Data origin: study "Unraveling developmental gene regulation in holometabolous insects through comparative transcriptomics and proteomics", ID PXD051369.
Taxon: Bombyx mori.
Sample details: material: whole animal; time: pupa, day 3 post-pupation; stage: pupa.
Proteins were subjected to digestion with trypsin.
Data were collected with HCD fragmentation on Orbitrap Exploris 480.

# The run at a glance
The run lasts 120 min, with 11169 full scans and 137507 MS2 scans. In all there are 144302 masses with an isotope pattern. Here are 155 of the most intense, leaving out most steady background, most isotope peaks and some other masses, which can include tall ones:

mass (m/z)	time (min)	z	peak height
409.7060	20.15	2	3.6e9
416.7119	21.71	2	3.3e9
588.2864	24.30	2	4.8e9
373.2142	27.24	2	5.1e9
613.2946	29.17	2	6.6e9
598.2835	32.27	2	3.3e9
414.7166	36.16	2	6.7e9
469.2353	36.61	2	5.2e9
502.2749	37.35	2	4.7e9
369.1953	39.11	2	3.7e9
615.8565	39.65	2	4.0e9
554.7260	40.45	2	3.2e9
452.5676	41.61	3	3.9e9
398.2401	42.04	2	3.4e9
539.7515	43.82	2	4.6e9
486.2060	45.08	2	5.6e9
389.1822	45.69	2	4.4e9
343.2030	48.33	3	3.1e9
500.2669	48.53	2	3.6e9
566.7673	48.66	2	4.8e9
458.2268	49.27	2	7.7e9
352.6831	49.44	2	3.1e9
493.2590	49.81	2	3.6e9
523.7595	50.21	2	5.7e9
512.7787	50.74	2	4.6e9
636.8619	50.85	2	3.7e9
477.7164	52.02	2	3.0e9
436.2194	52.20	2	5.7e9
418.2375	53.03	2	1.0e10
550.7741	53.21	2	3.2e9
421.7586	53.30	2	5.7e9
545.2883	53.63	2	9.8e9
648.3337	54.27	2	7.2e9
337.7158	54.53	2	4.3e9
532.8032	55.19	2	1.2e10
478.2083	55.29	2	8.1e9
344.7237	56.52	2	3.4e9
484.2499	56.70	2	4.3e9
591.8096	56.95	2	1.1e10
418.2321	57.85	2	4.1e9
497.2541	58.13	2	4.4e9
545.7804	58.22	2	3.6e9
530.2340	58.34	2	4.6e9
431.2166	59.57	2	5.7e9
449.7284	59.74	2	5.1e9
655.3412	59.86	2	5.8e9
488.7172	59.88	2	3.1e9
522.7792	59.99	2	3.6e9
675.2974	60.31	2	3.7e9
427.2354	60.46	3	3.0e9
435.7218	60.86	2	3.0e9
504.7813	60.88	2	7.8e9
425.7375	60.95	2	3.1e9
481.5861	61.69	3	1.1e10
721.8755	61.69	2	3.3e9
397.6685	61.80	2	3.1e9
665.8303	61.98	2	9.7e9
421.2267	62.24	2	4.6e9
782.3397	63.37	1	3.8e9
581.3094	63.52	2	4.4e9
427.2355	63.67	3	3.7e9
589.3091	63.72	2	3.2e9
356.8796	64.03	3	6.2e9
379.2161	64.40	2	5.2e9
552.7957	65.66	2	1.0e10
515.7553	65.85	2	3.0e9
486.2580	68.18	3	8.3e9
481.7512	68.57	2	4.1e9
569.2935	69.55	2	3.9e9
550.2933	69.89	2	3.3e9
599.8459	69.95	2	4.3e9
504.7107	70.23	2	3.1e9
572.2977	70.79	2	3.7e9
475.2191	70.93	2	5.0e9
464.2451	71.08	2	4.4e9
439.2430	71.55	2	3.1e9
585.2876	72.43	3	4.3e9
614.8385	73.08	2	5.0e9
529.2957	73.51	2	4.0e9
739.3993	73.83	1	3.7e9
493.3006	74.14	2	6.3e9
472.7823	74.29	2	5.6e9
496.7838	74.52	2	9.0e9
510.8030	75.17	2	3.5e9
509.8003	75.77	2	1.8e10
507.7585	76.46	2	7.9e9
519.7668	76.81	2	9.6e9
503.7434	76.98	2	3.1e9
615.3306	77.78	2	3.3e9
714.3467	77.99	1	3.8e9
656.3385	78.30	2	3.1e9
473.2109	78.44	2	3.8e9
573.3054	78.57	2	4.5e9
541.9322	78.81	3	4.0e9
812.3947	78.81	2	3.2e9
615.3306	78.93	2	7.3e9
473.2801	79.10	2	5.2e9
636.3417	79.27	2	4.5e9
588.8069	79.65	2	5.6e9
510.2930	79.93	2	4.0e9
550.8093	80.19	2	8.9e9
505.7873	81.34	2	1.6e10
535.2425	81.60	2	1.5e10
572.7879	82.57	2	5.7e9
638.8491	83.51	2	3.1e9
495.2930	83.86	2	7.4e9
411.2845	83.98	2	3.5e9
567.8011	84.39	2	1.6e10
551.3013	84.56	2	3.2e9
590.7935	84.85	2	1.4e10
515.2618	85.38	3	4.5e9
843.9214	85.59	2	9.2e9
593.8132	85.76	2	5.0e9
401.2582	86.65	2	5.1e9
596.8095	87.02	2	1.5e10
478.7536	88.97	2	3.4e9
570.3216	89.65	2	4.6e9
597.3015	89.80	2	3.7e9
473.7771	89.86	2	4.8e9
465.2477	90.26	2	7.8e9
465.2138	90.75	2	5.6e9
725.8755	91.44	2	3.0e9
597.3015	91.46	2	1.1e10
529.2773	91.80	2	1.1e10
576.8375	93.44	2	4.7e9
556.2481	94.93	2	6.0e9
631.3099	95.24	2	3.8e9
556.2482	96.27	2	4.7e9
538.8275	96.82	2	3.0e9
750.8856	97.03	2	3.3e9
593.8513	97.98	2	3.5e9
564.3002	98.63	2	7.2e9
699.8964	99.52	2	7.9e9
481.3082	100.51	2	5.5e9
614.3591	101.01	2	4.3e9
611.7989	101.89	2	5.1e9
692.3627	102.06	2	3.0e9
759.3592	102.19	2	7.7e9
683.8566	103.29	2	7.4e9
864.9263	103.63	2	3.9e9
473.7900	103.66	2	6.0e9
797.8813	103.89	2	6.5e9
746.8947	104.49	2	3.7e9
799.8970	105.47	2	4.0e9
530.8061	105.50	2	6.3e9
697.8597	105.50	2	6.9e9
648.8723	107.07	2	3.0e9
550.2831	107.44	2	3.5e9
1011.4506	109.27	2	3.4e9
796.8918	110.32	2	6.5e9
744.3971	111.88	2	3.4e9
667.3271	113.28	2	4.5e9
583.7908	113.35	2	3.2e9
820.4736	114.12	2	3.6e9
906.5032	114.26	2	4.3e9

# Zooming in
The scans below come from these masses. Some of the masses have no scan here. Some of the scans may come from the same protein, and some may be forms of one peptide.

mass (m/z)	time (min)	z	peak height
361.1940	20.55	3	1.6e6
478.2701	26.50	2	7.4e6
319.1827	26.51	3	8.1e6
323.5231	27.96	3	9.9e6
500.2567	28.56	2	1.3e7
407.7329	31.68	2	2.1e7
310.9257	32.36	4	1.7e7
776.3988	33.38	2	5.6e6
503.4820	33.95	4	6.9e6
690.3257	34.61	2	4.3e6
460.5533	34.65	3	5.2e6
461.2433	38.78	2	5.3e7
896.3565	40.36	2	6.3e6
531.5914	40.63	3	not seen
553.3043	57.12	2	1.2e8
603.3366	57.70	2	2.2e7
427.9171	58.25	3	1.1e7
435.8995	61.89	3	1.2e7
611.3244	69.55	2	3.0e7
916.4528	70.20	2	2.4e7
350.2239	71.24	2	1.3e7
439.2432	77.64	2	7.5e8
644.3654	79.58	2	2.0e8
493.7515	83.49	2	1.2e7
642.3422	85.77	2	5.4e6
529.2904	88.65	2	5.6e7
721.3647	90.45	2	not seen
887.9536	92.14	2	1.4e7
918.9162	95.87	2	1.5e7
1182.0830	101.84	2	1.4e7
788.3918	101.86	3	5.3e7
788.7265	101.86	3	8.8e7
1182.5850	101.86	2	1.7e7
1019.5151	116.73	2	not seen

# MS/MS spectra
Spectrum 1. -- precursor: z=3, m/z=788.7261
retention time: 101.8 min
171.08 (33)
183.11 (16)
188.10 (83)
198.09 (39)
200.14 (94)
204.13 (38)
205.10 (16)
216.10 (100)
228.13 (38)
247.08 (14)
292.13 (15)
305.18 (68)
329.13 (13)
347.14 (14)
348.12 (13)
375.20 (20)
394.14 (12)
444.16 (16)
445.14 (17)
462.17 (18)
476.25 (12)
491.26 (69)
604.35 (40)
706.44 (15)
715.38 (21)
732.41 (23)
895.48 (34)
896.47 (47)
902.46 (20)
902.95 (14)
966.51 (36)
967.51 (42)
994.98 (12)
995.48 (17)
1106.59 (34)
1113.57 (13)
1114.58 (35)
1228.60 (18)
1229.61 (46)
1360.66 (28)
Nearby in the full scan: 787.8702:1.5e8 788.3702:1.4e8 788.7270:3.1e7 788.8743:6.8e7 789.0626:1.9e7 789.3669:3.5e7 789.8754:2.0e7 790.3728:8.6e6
Suggested sequence: NLFGQGGNFANHPELYGWTIK at M+1 (90%)
Source protein: Microvitellogenin-like (A0A8R2G8D8)
Ions assigned:
m/z 200.14: a2
m/z 604.35: y5
m/z 228.13: b2
m/z 1106.59: y9
m/z 375.20: b3
m/z 995.48: y18++ M+1
m/z 994.98: y18++

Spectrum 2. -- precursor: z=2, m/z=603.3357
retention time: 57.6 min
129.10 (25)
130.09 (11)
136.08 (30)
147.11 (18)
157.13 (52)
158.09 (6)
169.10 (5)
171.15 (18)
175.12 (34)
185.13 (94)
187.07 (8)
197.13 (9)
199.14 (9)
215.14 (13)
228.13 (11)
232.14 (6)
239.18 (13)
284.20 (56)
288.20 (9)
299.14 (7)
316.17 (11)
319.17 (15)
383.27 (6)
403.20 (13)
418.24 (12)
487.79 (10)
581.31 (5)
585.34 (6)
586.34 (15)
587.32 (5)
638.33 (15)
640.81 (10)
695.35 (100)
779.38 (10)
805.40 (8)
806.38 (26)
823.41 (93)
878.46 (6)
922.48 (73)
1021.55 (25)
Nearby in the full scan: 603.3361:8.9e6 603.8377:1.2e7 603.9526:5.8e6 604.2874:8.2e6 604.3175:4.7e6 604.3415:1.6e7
Suggested sequence: ALVVQGGYVSGR (99%)
Source protein: Coronin (A0A8R2HNR1)
Ions assigned:
m/z 695.35: y7
m/z 185.13: b2
m/z 823.41: y8
m/z 922.48: y9
m/z 284.20: b3
m/z 157.13: a2
m/z 175.12: y1
m/z 136.08: immonium Y
m/z 806.38: y8-NH3
m/z 1021.55: y10
m/z 171.15: int VV-CO
m/z 319.17: y3
m/z 638.33: y6
m/z 403.20: y8-H2O++
m/z 418.24: y4
m/z 228.13: int VQ
m/z 199.14: int VV
m/z 805.40: y8-H2O
m/z 232.14: y2
m/z 158.09: y1-NH3
m/z 383.27: b4
m/z 581.31: y5

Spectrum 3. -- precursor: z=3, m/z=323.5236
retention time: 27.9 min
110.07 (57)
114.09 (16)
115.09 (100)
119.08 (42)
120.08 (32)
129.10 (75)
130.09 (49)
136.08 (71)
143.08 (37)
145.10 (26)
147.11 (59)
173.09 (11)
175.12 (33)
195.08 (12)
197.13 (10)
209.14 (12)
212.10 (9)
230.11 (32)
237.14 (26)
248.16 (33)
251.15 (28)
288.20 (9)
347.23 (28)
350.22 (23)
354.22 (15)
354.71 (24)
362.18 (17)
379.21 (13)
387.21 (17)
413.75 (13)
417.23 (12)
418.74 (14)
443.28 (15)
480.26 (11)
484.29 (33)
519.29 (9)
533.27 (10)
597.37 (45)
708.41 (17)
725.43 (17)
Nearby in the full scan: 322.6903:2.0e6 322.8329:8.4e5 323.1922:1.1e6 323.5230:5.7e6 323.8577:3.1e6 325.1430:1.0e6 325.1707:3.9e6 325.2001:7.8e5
Suggested sequence: AATQLHVTK (99%)
Source protein: Coronin (A0A8R2HNR1)
Ions assigned:
m/z 115.09: a2
m/z 129.10: y1-H2O
m/z 147.11: y1
m/z 110.07: immonium H
m/z 130.09: y1-NH3
m/z 597.37: y5
m/z 143.08: b2
m/z 484.29: y4
m/z 248.16: y2
m/z 230.11: int TQ
m/z 251.15: int LH
m/z 347.23: y3
m/z 237.14: int HV
m/z 145.10: int AT-CO
m/z 354.71: y6-NH3++
m/z 350.22: int LHV
m/z 708.41: y6-NH3
m/z 725.43: y6
m/z 354.22: y6-H2O++
m/z 379.21: int QLH
m/z 413.75: y7++
m/z 209.14: int HV-CO
m/z 173.09: int AT
m/z 480.26: int TQLH
m/z 212.10: int TQ-H2O

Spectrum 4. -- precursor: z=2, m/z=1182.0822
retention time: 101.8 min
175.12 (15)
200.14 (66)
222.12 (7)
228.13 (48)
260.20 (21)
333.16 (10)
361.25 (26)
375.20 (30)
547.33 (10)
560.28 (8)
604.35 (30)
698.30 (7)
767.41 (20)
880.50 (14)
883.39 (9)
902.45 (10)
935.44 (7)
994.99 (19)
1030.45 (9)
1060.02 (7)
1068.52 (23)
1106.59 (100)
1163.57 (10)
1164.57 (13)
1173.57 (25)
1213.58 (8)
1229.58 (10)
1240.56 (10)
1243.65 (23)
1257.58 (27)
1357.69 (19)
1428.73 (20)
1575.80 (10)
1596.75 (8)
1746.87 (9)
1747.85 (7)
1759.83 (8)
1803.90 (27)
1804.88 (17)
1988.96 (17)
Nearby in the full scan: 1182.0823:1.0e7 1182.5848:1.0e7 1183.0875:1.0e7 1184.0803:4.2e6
Suggested sequence: NLFGQGGNFANHPELYGWTIK (99%)
Source protein: Microvitellogenin-like (A0A8R2G8D8)
Ions assigned:
m/z 1106.59: y9
m/z 200.14: a2
m/z 228.13: b2
m/z 604.35: y5
m/z 375.20: b3
m/z 1803.90: y16
m/z 1257.58: b12
m/z 361.25: y3
m/z 1173.57: precursor-NH3++
m/z 1068.52: y19++
m/z 1243.65: y10
m/z 260.20: y2
m/z 767.41: y6
m/z 1428.73: y12
m/z 1357.69: y11
m/z 994.99: y18++
m/z 1988.96: y18
m/z 880.50: y7
m/z 1229.58: a12
m/z 1575.80: y13
m/z 902.45: y16++
m/z 547.33: y4
m/z 1240.56: b12-NH3
m/z 333.16: int FGQ
m/z 1746.87: y15
m/z 1596.75: b15
m/z 1759.83: b16
m/z 560.28: b5
m/z 1060.02: y19-NH3++
m/z 935.44: b9

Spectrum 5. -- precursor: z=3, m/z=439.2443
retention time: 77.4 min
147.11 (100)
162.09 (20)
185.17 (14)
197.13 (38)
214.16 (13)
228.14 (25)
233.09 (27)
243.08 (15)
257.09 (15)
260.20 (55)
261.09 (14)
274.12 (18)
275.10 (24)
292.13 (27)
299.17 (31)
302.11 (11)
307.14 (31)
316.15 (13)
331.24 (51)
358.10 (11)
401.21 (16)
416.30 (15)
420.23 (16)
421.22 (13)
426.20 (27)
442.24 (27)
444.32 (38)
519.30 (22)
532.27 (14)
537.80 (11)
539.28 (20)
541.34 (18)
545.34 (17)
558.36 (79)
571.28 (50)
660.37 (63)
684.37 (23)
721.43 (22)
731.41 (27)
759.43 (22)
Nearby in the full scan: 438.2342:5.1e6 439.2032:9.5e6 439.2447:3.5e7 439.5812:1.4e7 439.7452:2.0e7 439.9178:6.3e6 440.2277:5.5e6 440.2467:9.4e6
Suggested sequence: QLSDLVDEIRK (99%)
Source protein: Coronin (A0A8R2HNR1)
Ions assigned:
m/z 147.11: y1
m/z 660.37: y5
m/z 426.20: b4-H2O
m/z 759.43: y6
m/z 539.28: b5-H2O
m/z 545.34: y4
m/z 416.30: y3
m/z 214.16: a2
m/z 316.15: int LSD
m/z 537.80: y9++

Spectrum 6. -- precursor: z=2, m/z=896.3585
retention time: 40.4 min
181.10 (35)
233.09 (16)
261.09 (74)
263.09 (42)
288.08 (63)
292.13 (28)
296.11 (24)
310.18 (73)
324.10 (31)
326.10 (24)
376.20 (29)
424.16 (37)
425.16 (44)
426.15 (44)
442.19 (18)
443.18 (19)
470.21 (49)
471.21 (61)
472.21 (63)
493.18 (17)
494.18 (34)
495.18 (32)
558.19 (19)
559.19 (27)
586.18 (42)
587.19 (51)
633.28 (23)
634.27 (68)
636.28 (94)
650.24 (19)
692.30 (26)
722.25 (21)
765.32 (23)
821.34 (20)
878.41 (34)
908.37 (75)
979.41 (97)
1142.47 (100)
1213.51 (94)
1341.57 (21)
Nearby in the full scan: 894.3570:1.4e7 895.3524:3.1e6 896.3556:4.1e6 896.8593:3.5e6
Suggested sequence: DGDYQAYASENSDSNR (99%)
Source protein: Microvitellogenin-like (A0A8R2G8D8)
Ions assigned:
m/z 1142.47: y10
m/z 979.41: y9
m/z 1213.51: y11
m/z 908.37: y8
m/z 288.08: b3
m/z 376.20: y3
m/z 692.30: y6
m/z 1341.57: y12
m/z 821.34: y7
m/z 650.24: b6

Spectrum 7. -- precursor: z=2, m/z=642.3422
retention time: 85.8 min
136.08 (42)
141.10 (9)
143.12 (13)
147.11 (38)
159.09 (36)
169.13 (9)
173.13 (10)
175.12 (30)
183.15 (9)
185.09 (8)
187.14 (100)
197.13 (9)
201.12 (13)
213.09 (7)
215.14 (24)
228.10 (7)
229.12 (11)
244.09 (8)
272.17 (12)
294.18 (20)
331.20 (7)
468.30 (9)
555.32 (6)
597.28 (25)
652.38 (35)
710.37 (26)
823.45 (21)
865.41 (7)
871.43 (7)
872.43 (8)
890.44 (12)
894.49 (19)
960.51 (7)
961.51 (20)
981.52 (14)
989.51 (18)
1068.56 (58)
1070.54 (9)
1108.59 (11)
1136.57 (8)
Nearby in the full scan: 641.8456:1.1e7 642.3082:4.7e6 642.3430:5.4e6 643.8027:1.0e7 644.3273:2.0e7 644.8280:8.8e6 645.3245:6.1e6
Suggested sequence: unassigned
Part of the spectrum fits: TLSSALLYMQR (2+, m/z 641.85): y1 175.12, b2 215.14, y4 597.28, y5 710.37, y6 823.45, y7 894.49, y8 981.52, y9 1068.56

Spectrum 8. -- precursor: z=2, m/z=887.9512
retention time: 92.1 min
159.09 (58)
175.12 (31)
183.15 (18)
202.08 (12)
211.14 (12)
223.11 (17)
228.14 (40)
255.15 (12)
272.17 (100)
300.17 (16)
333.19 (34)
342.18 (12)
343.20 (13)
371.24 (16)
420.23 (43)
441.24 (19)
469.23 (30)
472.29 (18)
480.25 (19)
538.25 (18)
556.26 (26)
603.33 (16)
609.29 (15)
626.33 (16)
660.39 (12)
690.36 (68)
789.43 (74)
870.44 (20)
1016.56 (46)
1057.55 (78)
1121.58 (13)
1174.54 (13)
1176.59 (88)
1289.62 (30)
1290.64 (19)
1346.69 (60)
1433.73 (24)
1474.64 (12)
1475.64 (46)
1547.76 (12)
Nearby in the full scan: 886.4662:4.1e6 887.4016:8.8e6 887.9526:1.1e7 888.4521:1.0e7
Suggested sequence: LNNSGLC[Carbamidomethyl]QVVSMTVPR (99%)
Source protein: Coronin (A0A8R2HNR1)
Ions assigned:
m/z 272.17: y2
m/z 1176.59: y10
m/z 789.43: y7
m/z 690.36: y6
m/z 1346.69: y12
m/z 1016.56: y9
m/z 228.14: b2
m/z 175.12: y1
m/z 1433.73: y13
m/z 472.29: y4
m/z 603.33: y5
m/z 371.24: y3
m/z 202.08: int NS
m/z 1547.76: y14
m/z 342.18: b3
m/z 255.15: y2-NH3

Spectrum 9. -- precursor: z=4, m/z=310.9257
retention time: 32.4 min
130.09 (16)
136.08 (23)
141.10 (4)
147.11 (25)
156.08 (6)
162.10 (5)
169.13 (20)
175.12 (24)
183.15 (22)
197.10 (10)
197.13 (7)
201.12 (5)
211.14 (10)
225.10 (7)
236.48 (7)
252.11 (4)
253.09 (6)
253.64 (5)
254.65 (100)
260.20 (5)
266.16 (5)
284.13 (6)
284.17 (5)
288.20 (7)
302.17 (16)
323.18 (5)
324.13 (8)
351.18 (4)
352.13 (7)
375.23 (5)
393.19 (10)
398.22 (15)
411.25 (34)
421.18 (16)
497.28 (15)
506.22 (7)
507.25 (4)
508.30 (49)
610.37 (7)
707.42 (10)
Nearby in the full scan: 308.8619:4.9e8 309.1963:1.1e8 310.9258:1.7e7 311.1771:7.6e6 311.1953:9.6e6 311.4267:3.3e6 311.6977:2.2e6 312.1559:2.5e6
Suggested sequence: IPADHPLVGGHK (99%)
Source protein: Coronin (A0A8R2HNR1)
Ions assigned:
m/z 147.11: y1
m/z 183.15: a2
m/z 421.18: int PADH
m/z 130.09: y1-NH3
m/z 497.28: y5
m/z 398.22: y4
m/z 707.42: y7
m/z 211.14: b2
m/z 324.13: int ADH
m/z 610.37: y6
m/z 236.48: y7+++
m/z 323.18: y3-H2O
m/z 284.17: y2
m/z 266.16: y2-H2O
m/z 252.11: int GGH
m/z 351.18: int VGGH

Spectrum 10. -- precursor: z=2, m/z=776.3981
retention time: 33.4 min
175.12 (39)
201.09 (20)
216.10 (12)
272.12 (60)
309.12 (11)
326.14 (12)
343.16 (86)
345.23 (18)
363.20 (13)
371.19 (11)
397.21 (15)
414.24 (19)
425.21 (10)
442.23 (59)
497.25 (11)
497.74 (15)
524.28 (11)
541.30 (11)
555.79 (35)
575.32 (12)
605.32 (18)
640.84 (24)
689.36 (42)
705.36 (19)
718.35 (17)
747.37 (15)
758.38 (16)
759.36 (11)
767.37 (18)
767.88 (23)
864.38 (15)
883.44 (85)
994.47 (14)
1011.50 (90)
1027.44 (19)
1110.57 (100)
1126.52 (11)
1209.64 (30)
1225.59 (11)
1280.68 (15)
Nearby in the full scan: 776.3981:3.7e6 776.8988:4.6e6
Suggested sequence: unassigned

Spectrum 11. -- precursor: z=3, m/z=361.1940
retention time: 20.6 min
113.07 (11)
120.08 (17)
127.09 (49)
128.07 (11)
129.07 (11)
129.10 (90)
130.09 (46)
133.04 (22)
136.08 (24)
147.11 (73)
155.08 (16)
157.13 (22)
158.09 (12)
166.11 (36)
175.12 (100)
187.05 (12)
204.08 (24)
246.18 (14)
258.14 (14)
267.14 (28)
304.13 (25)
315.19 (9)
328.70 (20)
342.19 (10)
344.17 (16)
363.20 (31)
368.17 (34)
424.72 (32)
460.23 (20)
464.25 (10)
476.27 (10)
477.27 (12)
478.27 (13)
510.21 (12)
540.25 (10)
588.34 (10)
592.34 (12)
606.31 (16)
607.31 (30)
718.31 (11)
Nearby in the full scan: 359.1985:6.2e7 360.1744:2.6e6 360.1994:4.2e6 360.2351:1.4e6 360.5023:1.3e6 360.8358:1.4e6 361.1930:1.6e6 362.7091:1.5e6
Suggested sequence: GPTTHEAIQK (90%)
Source protein: Charged multivesicular body protein 4b (A0A8R2AFM3)
Ions assigned:
m/z 129.10: y1-H2O
m/z 147.11: y1
m/z 127.09: a2
m/z 130.09: y1-NH3
m/z 363.20: y6++
m/z 155.08: b2
m/z 258.14: y2-NH3
m/z 464.25: y8++
m/z 588.34: y5

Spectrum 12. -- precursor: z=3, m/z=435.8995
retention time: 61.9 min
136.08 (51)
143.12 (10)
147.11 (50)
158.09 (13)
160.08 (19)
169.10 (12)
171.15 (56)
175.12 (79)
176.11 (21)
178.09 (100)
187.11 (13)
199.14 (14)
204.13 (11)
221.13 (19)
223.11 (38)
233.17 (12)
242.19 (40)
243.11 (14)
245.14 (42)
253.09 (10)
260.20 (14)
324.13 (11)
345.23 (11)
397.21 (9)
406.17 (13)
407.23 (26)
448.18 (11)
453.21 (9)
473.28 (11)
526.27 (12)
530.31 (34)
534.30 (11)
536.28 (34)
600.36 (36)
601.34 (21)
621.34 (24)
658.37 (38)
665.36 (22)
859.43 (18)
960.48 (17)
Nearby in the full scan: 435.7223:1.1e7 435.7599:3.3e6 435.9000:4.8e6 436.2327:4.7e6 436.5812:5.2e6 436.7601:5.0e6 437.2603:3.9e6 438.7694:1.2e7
Suggested sequence: VVFTDSIHPYK (80%)
Source protein: RING-type E3 ubiquitin transferase (101738241, A0A8R1WED6), if the peptide is right
Ions assigned:
m/z 171.15: a2
m/z 136.08: immonium Y
m/z 147.11: y1
m/z 407.23: y3
m/z 859.43: y7
m/z 960.48: y8
m/z 199.14: b2
m/z 453.21: int DSIH

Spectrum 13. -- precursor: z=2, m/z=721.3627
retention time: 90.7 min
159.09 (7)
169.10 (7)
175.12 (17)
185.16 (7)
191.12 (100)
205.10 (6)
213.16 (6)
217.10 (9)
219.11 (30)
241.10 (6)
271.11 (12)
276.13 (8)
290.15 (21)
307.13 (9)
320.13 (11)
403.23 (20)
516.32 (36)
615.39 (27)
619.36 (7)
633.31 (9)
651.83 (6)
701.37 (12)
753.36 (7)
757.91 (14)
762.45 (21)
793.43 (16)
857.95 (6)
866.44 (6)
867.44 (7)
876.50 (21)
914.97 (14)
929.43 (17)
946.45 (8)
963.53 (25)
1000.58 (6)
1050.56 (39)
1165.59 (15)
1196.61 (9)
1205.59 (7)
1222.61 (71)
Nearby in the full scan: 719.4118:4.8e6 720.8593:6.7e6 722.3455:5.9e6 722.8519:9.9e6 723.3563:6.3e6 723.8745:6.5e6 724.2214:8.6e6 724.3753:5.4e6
Suggested sequence: AFGDSSNFVIIRD at M+1 (99%)
Source protein: Microvitellogenin-like (A0A8R2G8D8)
Ions assigned:
m/z 191.12: a2
m/z 1222.61: y11
m/z 1050.56: y9
m/z 516.32: y4
m/z 219.11: b2
m/z 615.39: y5
m/z 963.53: y8
m/z 876.50: y7
m/z 762.45: y6
m/z 290.15: y2
m/z 403.23: y3
m/z 1165.59: y10
m/z 320.13: int FGD
m/z 276.13: b3
m/z 1205.59: y11-NH3
m/z 185.16: int VI-CO
m/z 213.16: int VI
m/z 205.10: int FG

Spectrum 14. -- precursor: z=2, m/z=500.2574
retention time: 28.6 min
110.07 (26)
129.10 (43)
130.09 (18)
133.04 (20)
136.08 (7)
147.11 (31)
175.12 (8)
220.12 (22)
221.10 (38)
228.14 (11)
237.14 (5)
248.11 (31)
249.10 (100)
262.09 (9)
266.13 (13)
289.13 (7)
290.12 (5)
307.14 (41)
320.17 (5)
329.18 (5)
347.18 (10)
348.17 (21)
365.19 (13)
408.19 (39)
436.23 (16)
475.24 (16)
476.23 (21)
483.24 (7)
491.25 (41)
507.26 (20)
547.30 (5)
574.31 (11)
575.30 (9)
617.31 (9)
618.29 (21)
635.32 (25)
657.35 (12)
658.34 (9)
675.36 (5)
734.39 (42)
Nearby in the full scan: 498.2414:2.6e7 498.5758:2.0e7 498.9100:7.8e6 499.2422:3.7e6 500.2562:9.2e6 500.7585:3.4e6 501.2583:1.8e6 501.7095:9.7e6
Suggested sequence: LHNEKAC[Carbamidomethyl]K (75%); alternatively LNHEKAC[Carbamidomethyl]K (15%)
The order of two neighbouring residues is in doubt.
Source protein: Moesin/ezrin/radixin homolog 1 (A0A8R1WNP5), if the peptide is right
Ions assigned for the leading candidate:
m/z 129.10: y1-H2O
m/z 307.14: y2
m/z 491.25: precursor-H2O++
m/z 147.11: y1
m/z 110.07: immonium H
m/z 635.32: y5
m/z 618.29: y5-NH3
m/z 348.17: b3-NH3
m/z 476.23: b4-H2O
m/z 133.04: immonium C(cam)
m/z 130.09: y1-NH3
m/z 365.19: b3
m/z 617.31: y5-H2O
m/z 289.13: y2-H2O
m/z 329.18: int EKA
m/z 290.12: y2-NH3
m/z 675.36: b6-H2O

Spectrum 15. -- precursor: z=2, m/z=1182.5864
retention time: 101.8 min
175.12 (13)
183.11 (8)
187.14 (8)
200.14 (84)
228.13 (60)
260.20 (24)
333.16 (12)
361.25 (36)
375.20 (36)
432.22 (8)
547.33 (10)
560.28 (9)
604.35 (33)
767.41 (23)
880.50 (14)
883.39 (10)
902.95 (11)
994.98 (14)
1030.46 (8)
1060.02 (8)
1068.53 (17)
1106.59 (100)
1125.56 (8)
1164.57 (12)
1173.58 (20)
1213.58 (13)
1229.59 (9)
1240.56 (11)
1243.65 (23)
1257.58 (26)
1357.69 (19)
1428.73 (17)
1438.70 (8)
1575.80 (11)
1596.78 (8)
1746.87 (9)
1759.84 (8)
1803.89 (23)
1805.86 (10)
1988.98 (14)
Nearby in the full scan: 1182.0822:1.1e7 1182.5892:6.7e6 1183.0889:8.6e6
Suggested sequence: NLFGQGGNFANHPELYGWTIK at M+1 (99%)
Source protein: Microvitellogenin-like (A0A8R2G8D8)
Ions assigned:
m/z 1106.59: y9
m/z 200.14: a2
m/z 228.13: b2
m/z 375.20: b3
m/z 361.25: y3
m/z 604.35: y5
m/z 1257.58: b12
m/z 260.20: y2
m/z 1803.89: y16
m/z 1243.65: y10
m/z 767.41: y6
m/z 1173.58: precursor-NH3++
m/z 1357.69: y11
m/z 1428.73: y12
m/z 1068.53: y19++
m/z 1988.98: y18
m/z 994.98: y18++
m/z 880.50: y7
m/z 333.16: int FGQ
m/z 1575.80: y13
m/z 1240.56: b12-NH3
m/z 547.33: y4
m/z 1229.59: a12
m/z 1746.87: y15
m/z 560.28: b5
m/z 432.22: b4

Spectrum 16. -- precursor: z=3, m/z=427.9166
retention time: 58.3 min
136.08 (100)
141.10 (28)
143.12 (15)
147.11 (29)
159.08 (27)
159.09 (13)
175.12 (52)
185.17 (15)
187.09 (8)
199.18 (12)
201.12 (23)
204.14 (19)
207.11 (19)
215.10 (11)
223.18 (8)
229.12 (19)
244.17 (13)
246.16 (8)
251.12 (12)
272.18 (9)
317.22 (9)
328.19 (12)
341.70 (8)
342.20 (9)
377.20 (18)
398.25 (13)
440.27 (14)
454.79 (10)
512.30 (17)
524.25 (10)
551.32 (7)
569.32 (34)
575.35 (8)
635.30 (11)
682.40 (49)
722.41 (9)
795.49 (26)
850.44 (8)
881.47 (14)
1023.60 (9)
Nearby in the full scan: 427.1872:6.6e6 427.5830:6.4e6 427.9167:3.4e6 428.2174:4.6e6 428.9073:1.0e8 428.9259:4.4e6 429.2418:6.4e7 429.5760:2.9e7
Suggested sequence: SAVDLLIEHKR at M+1 (99%)
Source protein: Microvitellogenin-like (A0A8R2G8D8)
Ions assigned:
m/z 175.12: y1
m/z 682.40: y5
m/z 569.32: y4
m/z 159.08: b2
m/z 795.49: y6
m/z 512.30: y8++
m/z 440.27: y3
m/z 398.25: y6++
m/z 328.19: int VDL
m/z 454.79: y7++
m/z 1023.60: y8
m/z 342.20: int DLL
m/z 341.70: y5++

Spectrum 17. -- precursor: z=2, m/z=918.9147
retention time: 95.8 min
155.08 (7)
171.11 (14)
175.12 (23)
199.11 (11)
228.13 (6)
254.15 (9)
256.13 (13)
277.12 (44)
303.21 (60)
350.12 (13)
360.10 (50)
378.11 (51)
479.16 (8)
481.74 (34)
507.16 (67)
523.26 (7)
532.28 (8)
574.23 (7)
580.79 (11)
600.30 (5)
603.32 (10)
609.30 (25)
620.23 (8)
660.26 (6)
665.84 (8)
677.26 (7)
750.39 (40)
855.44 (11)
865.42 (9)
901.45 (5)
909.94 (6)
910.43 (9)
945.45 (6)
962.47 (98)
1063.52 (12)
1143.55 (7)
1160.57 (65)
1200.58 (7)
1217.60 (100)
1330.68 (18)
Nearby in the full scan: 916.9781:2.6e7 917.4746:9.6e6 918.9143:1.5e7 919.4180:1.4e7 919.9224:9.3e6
Suggested sequence: C[Pyro-carbamidomethyl]SFELGPTPDFANDKR (70%)
Source protein: Microvitellogenin-like (A0A8R2G8D8), if the peptide is right
Ions assigned:
m/z 1217.60: y11
m/z 962.47: y8
m/z 507.16: b4
m/z 1160.57: y10
m/z 303.21: y2
m/z 378.11: b3
m/z 360.10: b3-H2O
m/z 277.12: int FE
m/z 750.39: y6
m/z 481.74: y8++
m/z 609.30: y11++
m/z 175.12: y1
m/z 1330.68: y12
m/z 171.11: int LG
m/z 256.13: int GPT
m/z 350.12: a3
m/z 1063.52: y9
m/z 199.11: int PT
m/z 580.79: y10++
m/z 603.32: y5
m/z 865.42: y7
m/z 665.84: y12++
m/z 479.16: a4
m/z 155.08: int GP
m/z 677.26: b6
m/z 1143.55: y10-NH3
m/z 523.26: y9-H2O++
m/z 660.26: int PDFAND
m/z 945.45: y8-NH3
m/z 600.30: y11-H2O++

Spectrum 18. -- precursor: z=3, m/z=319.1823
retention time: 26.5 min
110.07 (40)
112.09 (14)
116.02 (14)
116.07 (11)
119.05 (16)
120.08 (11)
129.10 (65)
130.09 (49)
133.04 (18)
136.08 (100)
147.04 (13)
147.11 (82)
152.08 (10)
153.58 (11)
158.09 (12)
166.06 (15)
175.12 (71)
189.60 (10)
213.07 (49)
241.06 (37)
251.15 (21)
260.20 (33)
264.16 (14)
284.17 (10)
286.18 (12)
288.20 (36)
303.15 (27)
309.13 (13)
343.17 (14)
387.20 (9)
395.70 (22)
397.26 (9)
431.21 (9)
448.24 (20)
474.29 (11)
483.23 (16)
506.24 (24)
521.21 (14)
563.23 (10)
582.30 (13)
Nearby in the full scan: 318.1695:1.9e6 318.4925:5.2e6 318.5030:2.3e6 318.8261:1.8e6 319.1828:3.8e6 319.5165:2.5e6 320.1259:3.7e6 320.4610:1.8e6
Suggested sequence: NNRPDVIK (99%)
Source protein: Microvitellogenin-like (A0A8R2G8D8)
Ions assigned:
m/z 147.11: y1
m/z 129.10: y1-H2O
m/z 130.09: y1-NH3
m/z 260.20: y2
m/z 112.09: immonium R-NH3
m/z 286.18: y5++
m/z 474.29: y4

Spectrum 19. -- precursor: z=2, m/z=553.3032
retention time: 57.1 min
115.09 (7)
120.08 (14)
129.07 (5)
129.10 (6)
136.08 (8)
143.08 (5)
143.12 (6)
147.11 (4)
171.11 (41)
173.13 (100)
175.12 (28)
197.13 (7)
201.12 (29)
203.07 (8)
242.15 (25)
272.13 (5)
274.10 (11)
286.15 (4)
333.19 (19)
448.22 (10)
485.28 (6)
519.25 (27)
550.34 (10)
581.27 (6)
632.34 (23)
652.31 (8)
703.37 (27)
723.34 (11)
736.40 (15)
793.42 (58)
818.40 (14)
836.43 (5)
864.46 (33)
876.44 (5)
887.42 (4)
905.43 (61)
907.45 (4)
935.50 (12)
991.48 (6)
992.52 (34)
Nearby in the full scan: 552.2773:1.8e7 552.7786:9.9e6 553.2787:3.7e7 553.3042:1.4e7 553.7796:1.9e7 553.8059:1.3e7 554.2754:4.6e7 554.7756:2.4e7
Suggested sequence: LGAAGGEYIVR (99%)
Source protein: Microvitellogenin-like (A0A8R2G8D8)
Ions assigned:
m/z 793.42: y7
m/z 171.11: b2
m/z 992.52: y10
m/z 864.46: y8
m/z 175.12: y1
m/z 242.15: b3
m/z 736.40: y6
m/z 935.50: y9
m/z 550.34: y4
m/z 136.08: immonium Y
m/z 143.12: a2
Probable co-eluting peptide: EAALAAGFSDR (2+, m/z 554.28): b3 272.13, y5 581.27, y6 652.31, y7 723.34, b9 818.40, y8 836.43

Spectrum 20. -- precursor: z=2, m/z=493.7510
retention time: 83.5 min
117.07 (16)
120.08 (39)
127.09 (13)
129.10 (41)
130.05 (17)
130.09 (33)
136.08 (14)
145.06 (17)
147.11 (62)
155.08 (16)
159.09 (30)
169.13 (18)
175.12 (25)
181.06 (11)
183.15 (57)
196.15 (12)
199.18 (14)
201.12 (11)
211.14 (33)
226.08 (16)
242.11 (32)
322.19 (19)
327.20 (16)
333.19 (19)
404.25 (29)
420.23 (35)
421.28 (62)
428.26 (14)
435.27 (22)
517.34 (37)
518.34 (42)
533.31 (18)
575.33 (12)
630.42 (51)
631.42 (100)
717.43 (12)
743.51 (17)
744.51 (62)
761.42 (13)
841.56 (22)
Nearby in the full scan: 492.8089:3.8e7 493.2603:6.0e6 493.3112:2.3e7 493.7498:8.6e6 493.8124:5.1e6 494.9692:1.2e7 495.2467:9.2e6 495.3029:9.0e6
Suggested sequence: unassigned

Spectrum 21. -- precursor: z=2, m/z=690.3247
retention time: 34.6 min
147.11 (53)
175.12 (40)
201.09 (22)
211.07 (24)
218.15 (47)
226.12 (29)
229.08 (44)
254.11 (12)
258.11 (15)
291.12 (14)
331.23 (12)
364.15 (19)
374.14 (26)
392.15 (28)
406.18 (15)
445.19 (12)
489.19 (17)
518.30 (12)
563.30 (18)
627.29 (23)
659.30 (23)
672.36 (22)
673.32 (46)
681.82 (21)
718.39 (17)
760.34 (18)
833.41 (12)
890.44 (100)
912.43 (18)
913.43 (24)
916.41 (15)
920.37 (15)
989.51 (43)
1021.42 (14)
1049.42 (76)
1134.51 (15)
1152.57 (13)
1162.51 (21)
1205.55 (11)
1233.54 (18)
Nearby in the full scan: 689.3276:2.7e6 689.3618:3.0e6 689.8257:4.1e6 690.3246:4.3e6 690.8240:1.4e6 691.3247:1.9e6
Suggested sequence: RGC[Carbamidomethyl]DVATC[Carbamidomethyl]EIAK (99%)
Source protein: Coronin (A0A8R2HNR1)
Ions assigned:
m/z 1049.42: b9
m/z 147.11: y1
m/z 218.15: y2
m/z 659.30: b6
m/z 1162.51: b10
m/z 681.82: precursor-NH3++
m/z 760.34: b7
m/z 1233.54: b11
m/z 489.19: b4
m/z 920.37: b8
m/z 1134.51: a10
m/z 1021.42: a9
m/z 331.23: y3
m/z 1205.55: a11

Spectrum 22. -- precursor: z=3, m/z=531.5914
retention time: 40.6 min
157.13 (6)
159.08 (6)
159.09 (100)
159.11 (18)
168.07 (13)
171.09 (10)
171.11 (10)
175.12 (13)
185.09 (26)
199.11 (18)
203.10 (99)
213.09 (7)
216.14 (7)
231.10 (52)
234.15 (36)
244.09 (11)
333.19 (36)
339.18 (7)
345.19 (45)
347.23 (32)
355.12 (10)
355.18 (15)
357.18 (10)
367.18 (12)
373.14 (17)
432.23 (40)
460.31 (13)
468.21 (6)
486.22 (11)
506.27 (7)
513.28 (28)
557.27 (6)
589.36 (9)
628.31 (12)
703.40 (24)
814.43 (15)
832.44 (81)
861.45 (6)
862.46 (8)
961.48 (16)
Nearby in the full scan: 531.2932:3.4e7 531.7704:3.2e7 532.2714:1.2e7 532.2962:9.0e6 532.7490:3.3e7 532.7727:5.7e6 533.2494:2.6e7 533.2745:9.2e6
Suggested sequence: KGEVESEAIAHEGSK with a sodium ion in place of a proton (+21.982 Da) (unlocalised) (25%)
Source protein: Coronin (A0A8R2HNR1), if the peptide is right
Ions assigned:
m/z 234.15: y2
m/z 628.31: y6
m/z 216.14: y2-H2O
m/z 557.27: y5

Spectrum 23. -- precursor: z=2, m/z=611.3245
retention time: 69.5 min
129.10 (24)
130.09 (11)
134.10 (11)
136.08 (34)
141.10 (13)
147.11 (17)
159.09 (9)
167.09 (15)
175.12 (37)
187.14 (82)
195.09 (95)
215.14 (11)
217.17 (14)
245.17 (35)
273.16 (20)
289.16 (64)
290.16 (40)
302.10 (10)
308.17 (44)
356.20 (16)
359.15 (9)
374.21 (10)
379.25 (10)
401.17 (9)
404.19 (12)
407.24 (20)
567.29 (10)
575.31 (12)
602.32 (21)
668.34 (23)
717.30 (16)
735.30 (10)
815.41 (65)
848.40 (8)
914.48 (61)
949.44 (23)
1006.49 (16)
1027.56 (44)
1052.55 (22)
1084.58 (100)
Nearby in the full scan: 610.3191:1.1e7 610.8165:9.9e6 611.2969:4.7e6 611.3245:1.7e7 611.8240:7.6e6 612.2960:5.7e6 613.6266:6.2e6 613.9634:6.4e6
Suggested sequence: HGLVFTTGFSR (99%)
Source protein: Coronin (A0A8R2HNR1)
Ions assigned:
m/z 1084.58: y10
m/z 195.09: b2
m/z 815.41: y7
m/z 914.48: y8
m/z 308.17: b3
m/z 1027.56: y9
m/z 290.16: b3-H2O
m/z 175.12: y1
m/z 668.34: y6
m/z 602.32: precursor-H2O++
m/z 407.24: b4
m/z 167.09: a2
m/z 379.25: a4
m/z 567.29: y5

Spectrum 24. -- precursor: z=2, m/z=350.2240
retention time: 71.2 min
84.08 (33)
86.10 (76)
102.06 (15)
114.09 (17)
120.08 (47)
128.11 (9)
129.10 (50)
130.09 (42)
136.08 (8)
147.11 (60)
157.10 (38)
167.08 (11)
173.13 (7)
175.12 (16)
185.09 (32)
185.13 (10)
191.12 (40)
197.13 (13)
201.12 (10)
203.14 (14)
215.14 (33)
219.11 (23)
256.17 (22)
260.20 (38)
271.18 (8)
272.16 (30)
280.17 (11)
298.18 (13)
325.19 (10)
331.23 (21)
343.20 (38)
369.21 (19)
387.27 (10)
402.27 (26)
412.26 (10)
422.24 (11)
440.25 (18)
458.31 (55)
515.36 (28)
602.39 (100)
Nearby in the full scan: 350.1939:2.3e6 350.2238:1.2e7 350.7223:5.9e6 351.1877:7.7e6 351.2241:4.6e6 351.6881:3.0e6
Suggested sequence: PSLAAIK (90%)
Ions assigned:
m/z 602.39: y6
m/z 86.10: immonium L/I
m/z 147.11: y1
m/z 129.10: y1-H2O
m/z 130.09: y1-NH3
m/z 343.20: int SLAA
m/z 157.10: a2
m/z 260.20: y2
m/z 84.08: immonium K-NH3
m/z 185.09: b2
m/z 272.16: int SLA
m/z 515.36: y5
m/z 402.27: y4
m/z 256.17: int LAA
m/z 331.23: y3
m/z 369.21: b4
m/z 440.25: b5
m/z 298.18: b3
m/z 167.08: b2-H2O
m/z 280.17: b3-H2O
m/z 422.24: b5-H2O
m/z 412.26: a5
m/z 185.13: int LA
m/z 201.12: int SL
m/z 173.13: int SL-CO

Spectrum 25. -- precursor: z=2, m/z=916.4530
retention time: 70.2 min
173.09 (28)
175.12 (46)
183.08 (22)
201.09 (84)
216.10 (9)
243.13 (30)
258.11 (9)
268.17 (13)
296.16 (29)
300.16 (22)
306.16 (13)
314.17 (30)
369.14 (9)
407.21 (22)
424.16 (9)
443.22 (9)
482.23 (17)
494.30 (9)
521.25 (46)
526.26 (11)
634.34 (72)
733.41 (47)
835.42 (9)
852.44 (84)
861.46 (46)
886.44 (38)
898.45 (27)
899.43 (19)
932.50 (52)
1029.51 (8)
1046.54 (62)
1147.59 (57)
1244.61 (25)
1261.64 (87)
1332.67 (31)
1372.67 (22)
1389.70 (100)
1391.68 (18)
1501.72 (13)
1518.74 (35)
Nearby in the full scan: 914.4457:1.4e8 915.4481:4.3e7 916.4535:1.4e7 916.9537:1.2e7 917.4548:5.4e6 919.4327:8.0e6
Suggested sequence: EALEGANTNAQVLNTMR (99%)
Source protein: Charged multivesicular body protein 4b (A0A8R2AFM3)
Ions assigned:
m/z 1389.70: y13
m/z 1261.64: y11
m/z 201.09: b2
m/z 634.34: y5
m/z 1046.54: y9
m/z 1147.59: y10
m/z 932.50: y8
m/z 733.41: y6
m/z 521.25: y4
m/z 175.12: y1
m/z 861.46: y7
m/z 1518.74: y14
m/z 1332.67: y12
m/z 314.17: b3
m/z 243.13: int LE
m/z 296.16: b3-H2O
m/z 173.09: a2
m/z 1244.61: y11-NH3
m/z 1372.67: y13-NH3
m/z 300.16: int LEG
m/z 183.08: b2-H2O
m/z 407.21: y3
m/z 482.23: b5-H2O
m/z 306.16: y2
m/z 1501.72: y14-NH3
m/z 443.22: b4
m/z 216.10: int NT
m/z 258.11: int EGA
m/z 1029.51: y9-NH3

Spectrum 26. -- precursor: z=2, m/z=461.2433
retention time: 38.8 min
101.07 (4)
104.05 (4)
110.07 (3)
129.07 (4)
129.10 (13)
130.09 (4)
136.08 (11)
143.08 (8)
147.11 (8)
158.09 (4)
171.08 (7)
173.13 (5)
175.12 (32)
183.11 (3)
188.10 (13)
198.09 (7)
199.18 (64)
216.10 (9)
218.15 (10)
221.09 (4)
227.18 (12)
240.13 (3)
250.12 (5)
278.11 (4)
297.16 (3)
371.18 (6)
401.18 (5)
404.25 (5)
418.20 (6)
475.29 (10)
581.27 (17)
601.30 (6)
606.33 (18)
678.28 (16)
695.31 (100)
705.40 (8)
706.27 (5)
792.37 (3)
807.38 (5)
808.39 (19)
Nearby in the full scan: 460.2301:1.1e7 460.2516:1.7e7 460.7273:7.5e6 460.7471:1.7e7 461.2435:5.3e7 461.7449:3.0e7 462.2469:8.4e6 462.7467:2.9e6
Suggested sequence: LINYQDR (99%)
Source protein: Microvitellogenin-like (A0A8R2G8D8)
Ions assigned:
m/z 695.31: y5
m/z 199.18: a2
m/z 175.12: y1
m/z 808.39: y6
m/z 581.27: y4
m/z 678.28: y5-NH3
m/z 227.18: b2
m/z 136.08: immonium Y
m/z 418.20: y3
m/z 401.18: y3-NH3
m/z 250.12: int NY-CO
m/z 158.09: y1-NH3
m/z 278.11: int NY
m/z 101.07: immonium Q

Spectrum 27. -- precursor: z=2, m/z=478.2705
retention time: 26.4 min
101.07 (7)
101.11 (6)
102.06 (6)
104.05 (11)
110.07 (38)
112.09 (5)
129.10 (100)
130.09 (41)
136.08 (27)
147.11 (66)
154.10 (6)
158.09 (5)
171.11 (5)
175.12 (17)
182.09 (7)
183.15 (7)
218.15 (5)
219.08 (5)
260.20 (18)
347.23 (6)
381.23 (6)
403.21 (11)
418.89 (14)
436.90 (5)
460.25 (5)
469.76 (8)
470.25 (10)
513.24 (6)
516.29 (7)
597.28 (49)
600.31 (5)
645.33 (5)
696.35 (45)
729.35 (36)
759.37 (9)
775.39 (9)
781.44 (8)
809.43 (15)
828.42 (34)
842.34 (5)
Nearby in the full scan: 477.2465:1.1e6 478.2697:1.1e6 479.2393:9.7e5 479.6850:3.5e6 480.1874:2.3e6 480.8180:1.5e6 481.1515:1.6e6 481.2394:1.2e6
Suggested sequence: NNRPDVIK (85%)
Source protein: Microvitellogenin-like (A0A8R2G8D8)
Ions assigned:
m/z 129.10: y1-H2O
m/z 147.11: y1
m/z 597.28: b5
m/z 696.35: b6
m/z 130.09: y1-NH3
m/z 260.20: y2
m/z 809.43: b7
m/z 469.76: precursor-NH3++
m/z 781.44: a7
m/z 101.11: immonium K
m/z 112.09: immonium R-NH3

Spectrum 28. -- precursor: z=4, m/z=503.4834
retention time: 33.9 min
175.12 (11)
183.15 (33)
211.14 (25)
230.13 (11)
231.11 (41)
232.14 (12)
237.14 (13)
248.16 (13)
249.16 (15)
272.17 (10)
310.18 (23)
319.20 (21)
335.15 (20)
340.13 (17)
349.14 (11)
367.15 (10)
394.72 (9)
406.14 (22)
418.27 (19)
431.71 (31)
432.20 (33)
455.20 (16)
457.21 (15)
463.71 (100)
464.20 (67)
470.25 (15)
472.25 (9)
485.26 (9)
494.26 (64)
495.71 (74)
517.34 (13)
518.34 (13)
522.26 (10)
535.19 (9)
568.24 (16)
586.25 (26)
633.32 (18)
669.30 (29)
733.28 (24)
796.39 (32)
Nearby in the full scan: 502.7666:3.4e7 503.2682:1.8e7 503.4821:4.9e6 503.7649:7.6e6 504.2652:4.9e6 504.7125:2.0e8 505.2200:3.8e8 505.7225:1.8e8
Suggested sequence: LYGNNDHPHSQNYHWK at M+1 (55%)
Source protein: Microvitellogenin-like (A0A8R2G8D8), if the peptide is right
Ions assigned:
m/z 633.32: y4
m/z 568.24: b10++
m/z 470.25: y3
m/z 249.16: a2

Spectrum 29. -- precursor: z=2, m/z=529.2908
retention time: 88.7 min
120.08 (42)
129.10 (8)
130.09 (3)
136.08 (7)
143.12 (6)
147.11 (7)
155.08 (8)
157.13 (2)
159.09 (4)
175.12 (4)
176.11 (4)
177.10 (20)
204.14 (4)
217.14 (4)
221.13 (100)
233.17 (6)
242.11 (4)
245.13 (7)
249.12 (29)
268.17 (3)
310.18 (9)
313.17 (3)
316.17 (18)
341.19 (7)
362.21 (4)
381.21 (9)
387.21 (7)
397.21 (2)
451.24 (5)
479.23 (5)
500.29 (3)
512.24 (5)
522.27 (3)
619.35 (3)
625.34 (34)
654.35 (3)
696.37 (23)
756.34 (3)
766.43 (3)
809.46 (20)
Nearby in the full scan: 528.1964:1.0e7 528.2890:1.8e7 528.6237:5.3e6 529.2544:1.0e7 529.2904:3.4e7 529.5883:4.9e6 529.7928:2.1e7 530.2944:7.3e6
Suggested sequence: TFIAPFAYK (99%)
Source protein: Microvitellogenin-like (A0A8R2G8D8)
Ions assigned:
m/z 221.13: a2
m/z 120.08: immonium F
m/z 625.34: y5
m/z 249.12: b2
m/z 696.37: y6
m/z 809.46: y7
m/z 316.17: int APF
m/z 310.18: y2
m/z 381.21: y3
m/z 129.10: y1-H2O
m/z 136.08: immonium Y
m/z 245.13: int PF
m/z 387.21: int APFA
m/z 147.11: y1
m/z 479.23: int PFAY
m/z 217.14: int PF-CO
m/z 362.21: b3
m/z 313.17: y5++
m/z 130.09: y1-NH3

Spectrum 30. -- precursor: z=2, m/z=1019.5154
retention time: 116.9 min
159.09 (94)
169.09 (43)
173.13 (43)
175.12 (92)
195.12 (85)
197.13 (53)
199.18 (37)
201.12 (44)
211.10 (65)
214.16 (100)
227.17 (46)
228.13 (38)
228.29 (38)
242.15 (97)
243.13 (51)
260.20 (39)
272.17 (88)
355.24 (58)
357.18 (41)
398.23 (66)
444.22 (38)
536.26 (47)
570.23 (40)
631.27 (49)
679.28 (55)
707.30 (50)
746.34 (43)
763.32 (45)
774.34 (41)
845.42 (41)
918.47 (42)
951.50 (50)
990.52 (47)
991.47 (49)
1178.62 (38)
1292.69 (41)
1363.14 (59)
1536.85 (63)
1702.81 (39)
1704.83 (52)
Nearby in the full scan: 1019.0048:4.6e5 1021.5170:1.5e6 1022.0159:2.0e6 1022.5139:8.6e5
Suggested sequence: not identified

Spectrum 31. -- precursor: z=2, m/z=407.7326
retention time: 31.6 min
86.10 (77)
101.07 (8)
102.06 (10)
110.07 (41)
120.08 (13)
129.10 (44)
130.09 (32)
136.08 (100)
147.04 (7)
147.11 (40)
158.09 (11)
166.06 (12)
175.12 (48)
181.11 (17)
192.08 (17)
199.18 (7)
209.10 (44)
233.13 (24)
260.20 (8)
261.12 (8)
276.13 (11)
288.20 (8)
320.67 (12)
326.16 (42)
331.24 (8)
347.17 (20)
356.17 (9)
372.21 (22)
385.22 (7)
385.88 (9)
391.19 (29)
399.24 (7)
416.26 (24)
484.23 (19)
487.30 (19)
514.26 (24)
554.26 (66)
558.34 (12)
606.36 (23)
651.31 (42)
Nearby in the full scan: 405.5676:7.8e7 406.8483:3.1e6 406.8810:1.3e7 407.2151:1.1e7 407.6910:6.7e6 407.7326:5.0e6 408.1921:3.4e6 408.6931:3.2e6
Suggested sequence: AHFQALK (99%)
Source protein: Microvitellogenin-like (A0A8R2G8D8)
Ions assigned:
m/z 86.10: immonium L/I
m/z 209.10: b2
m/z 129.10: y1-H2O
m/z 110.07: immonium H
m/z 147.11: y1
m/z 130.09: y1-NH3
m/z 606.36: y5
m/z 372.21: y6++
m/z 347.17: int FQA
m/z 484.23: b4
m/z 181.11: a2
m/z 120.08: immonium F
m/z 331.24: y3
m/z 260.20: y2
m/z 101.07: immonium Q
Probable co-eluting peptide: LRDEM[Oxidation]AAQLR (3+, m/z 406.88): y1 175.12, y2 288.20, b3 385.22, y3 416.26, y4 487.30, b4 514.26, y5 558.34

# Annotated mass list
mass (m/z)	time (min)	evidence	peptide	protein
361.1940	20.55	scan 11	GPTTHEAIQK	Charged multivesicular body protein 4b (A0A8R2AFM3)
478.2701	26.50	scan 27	NNRPDVIK	Microvitellogenin-like (A0A8R2G8D8)
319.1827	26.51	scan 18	NNRPDVIK	Microvitellogenin-like (A0A8R2G8D8)
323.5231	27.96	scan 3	AATQLHVTK	Coronin (A0A8R2HNR1)
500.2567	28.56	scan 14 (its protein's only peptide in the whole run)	LHNEKAC[Carbamidomethyl]K (uncertain)	Moesin/ezrin/radixin homolog 1 (A0A8R1WNP5), if the peptide is right (rests on one peptide)
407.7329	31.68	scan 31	AHFQALK	Microvitellogenin-like (A0A8R2G8D8)
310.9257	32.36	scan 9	IPADHPLVGGHK	Coronin (A0A8R2HNR1)
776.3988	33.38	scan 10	unlabelled	-
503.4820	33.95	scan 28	LYGNNDHPHSQNYHWK at M+1 (uncertain)	Microvitellogenin-like (A0A8R2G8D8), if the peptide is right
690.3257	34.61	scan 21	RGC[Carbamidomethyl]DVATC[Carbamidomethyl]EIAK	Coronin (A0A8R2HNR1)
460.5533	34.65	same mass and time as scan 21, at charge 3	RGC[Carbamidomethyl]DVATC[Carbamidomethyl]EIAK	Coronin (A0A8R2HNR1)
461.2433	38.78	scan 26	LINYQDR	Microvitellogenin-like (A0A8R2G8D8)
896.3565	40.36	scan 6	DGDYQAYASENSDSNR	Microvitellogenin-like (A0A8R2G8D8)
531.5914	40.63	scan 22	KGEVESEAIAHEGSK with a sodium ion in place of a proton (+21.982 Da) (unlocalised) (only a guess)	Coronin (A0A8R2HNR1), if the peptide is right
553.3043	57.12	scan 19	LGAAGGEYIVR	Microvitellogenin-like (A0A8R2G8D8)
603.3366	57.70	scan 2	ALVVQGGYVSGR	Coronin (A0A8R2HNR1)
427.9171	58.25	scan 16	SAVDLLIEHKR at M+1	Microvitellogenin-like (A0A8R2G8D8)
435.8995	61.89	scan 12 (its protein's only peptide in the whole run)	VVFTDSIHPYK (uncertain)	RING-type E3 ubiquitin transferase (A0A8R1WED6), if the peptide is right (rests on one peptide)
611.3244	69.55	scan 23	HGLVFTTGFSR	Coronin (A0A8R2HNR1)
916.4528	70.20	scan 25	EALEGANTNAQVLNTMR	Charged multivesicular body protein 4b (A0A8R2AFM3)
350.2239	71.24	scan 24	PSLAAIK	-
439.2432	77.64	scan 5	QLSDLVDEIRK	Coronin (A0A8R2HNR1)
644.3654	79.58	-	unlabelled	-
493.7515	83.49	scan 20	unlabelled	-
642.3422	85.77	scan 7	unlabelled	-
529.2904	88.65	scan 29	TFIAPFAYK	Microvitellogenin-like (A0A8R2G8D8)
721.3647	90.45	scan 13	AFGDSSNFVIIRD at M+1	Microvitellogenin-like (A0A8R2G8D8)
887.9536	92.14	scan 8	LNNSGLC[Carbamidomethyl]QVVSMTVPR	Coronin (A0A8R2HNR1)
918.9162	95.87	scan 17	C[Pyro-carbamidomethyl]SFELGPTPDFANDKR (uncertain)	Microvitellogenin-like (A0A8R2G8D8), if the peptide is right
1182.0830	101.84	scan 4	NLFGQGGNFANHPELYGWTIK	Microvitellogenin-like (A0A8R2G8D8)
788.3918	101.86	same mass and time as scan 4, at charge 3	NLFGQGGNFANHPELYGWTIK	Microvitellogenin-like (A0A8R2G8D8)
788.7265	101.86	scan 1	NLFGQGGNFANHPELYGWTIK at M+1	Microvitellogenin-like (A0A8R2G8D8)
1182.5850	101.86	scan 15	NLFGQGGNFANHPELYGWTIK at M+1	Microvitellogenin-like (A0A8R2G8D8)
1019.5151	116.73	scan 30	unlabelled	-

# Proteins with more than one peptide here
- Scans 1, 4, 6, 13, 15, 16, 18, 19, 26, 27, 29 and 31: 9 peptides of Microvitellogenin-like (A0A8R2G8D8). These scans cover residues 93-131, 149-155, 219-234, 256-262 and 273-306 of its 306 residues. Scans 17 and 28 may belong here too.
- Scans 2, 3, 5, 8, 9, 21 and 23: 7 peptides of Coronin (A0A8R2HNR1). These scans cover residues 130-141, 288-298, 382-393, 397-412, 454-474 and 523-533 of its 587 residues. Scan 22 may belong here too.
- Scans 11 and 25: 2 peptides of Charged multivesicular body protein 4b (A0A8R2AFM3). These scans cover residues 16-25 and 91-107 of its 222 residues.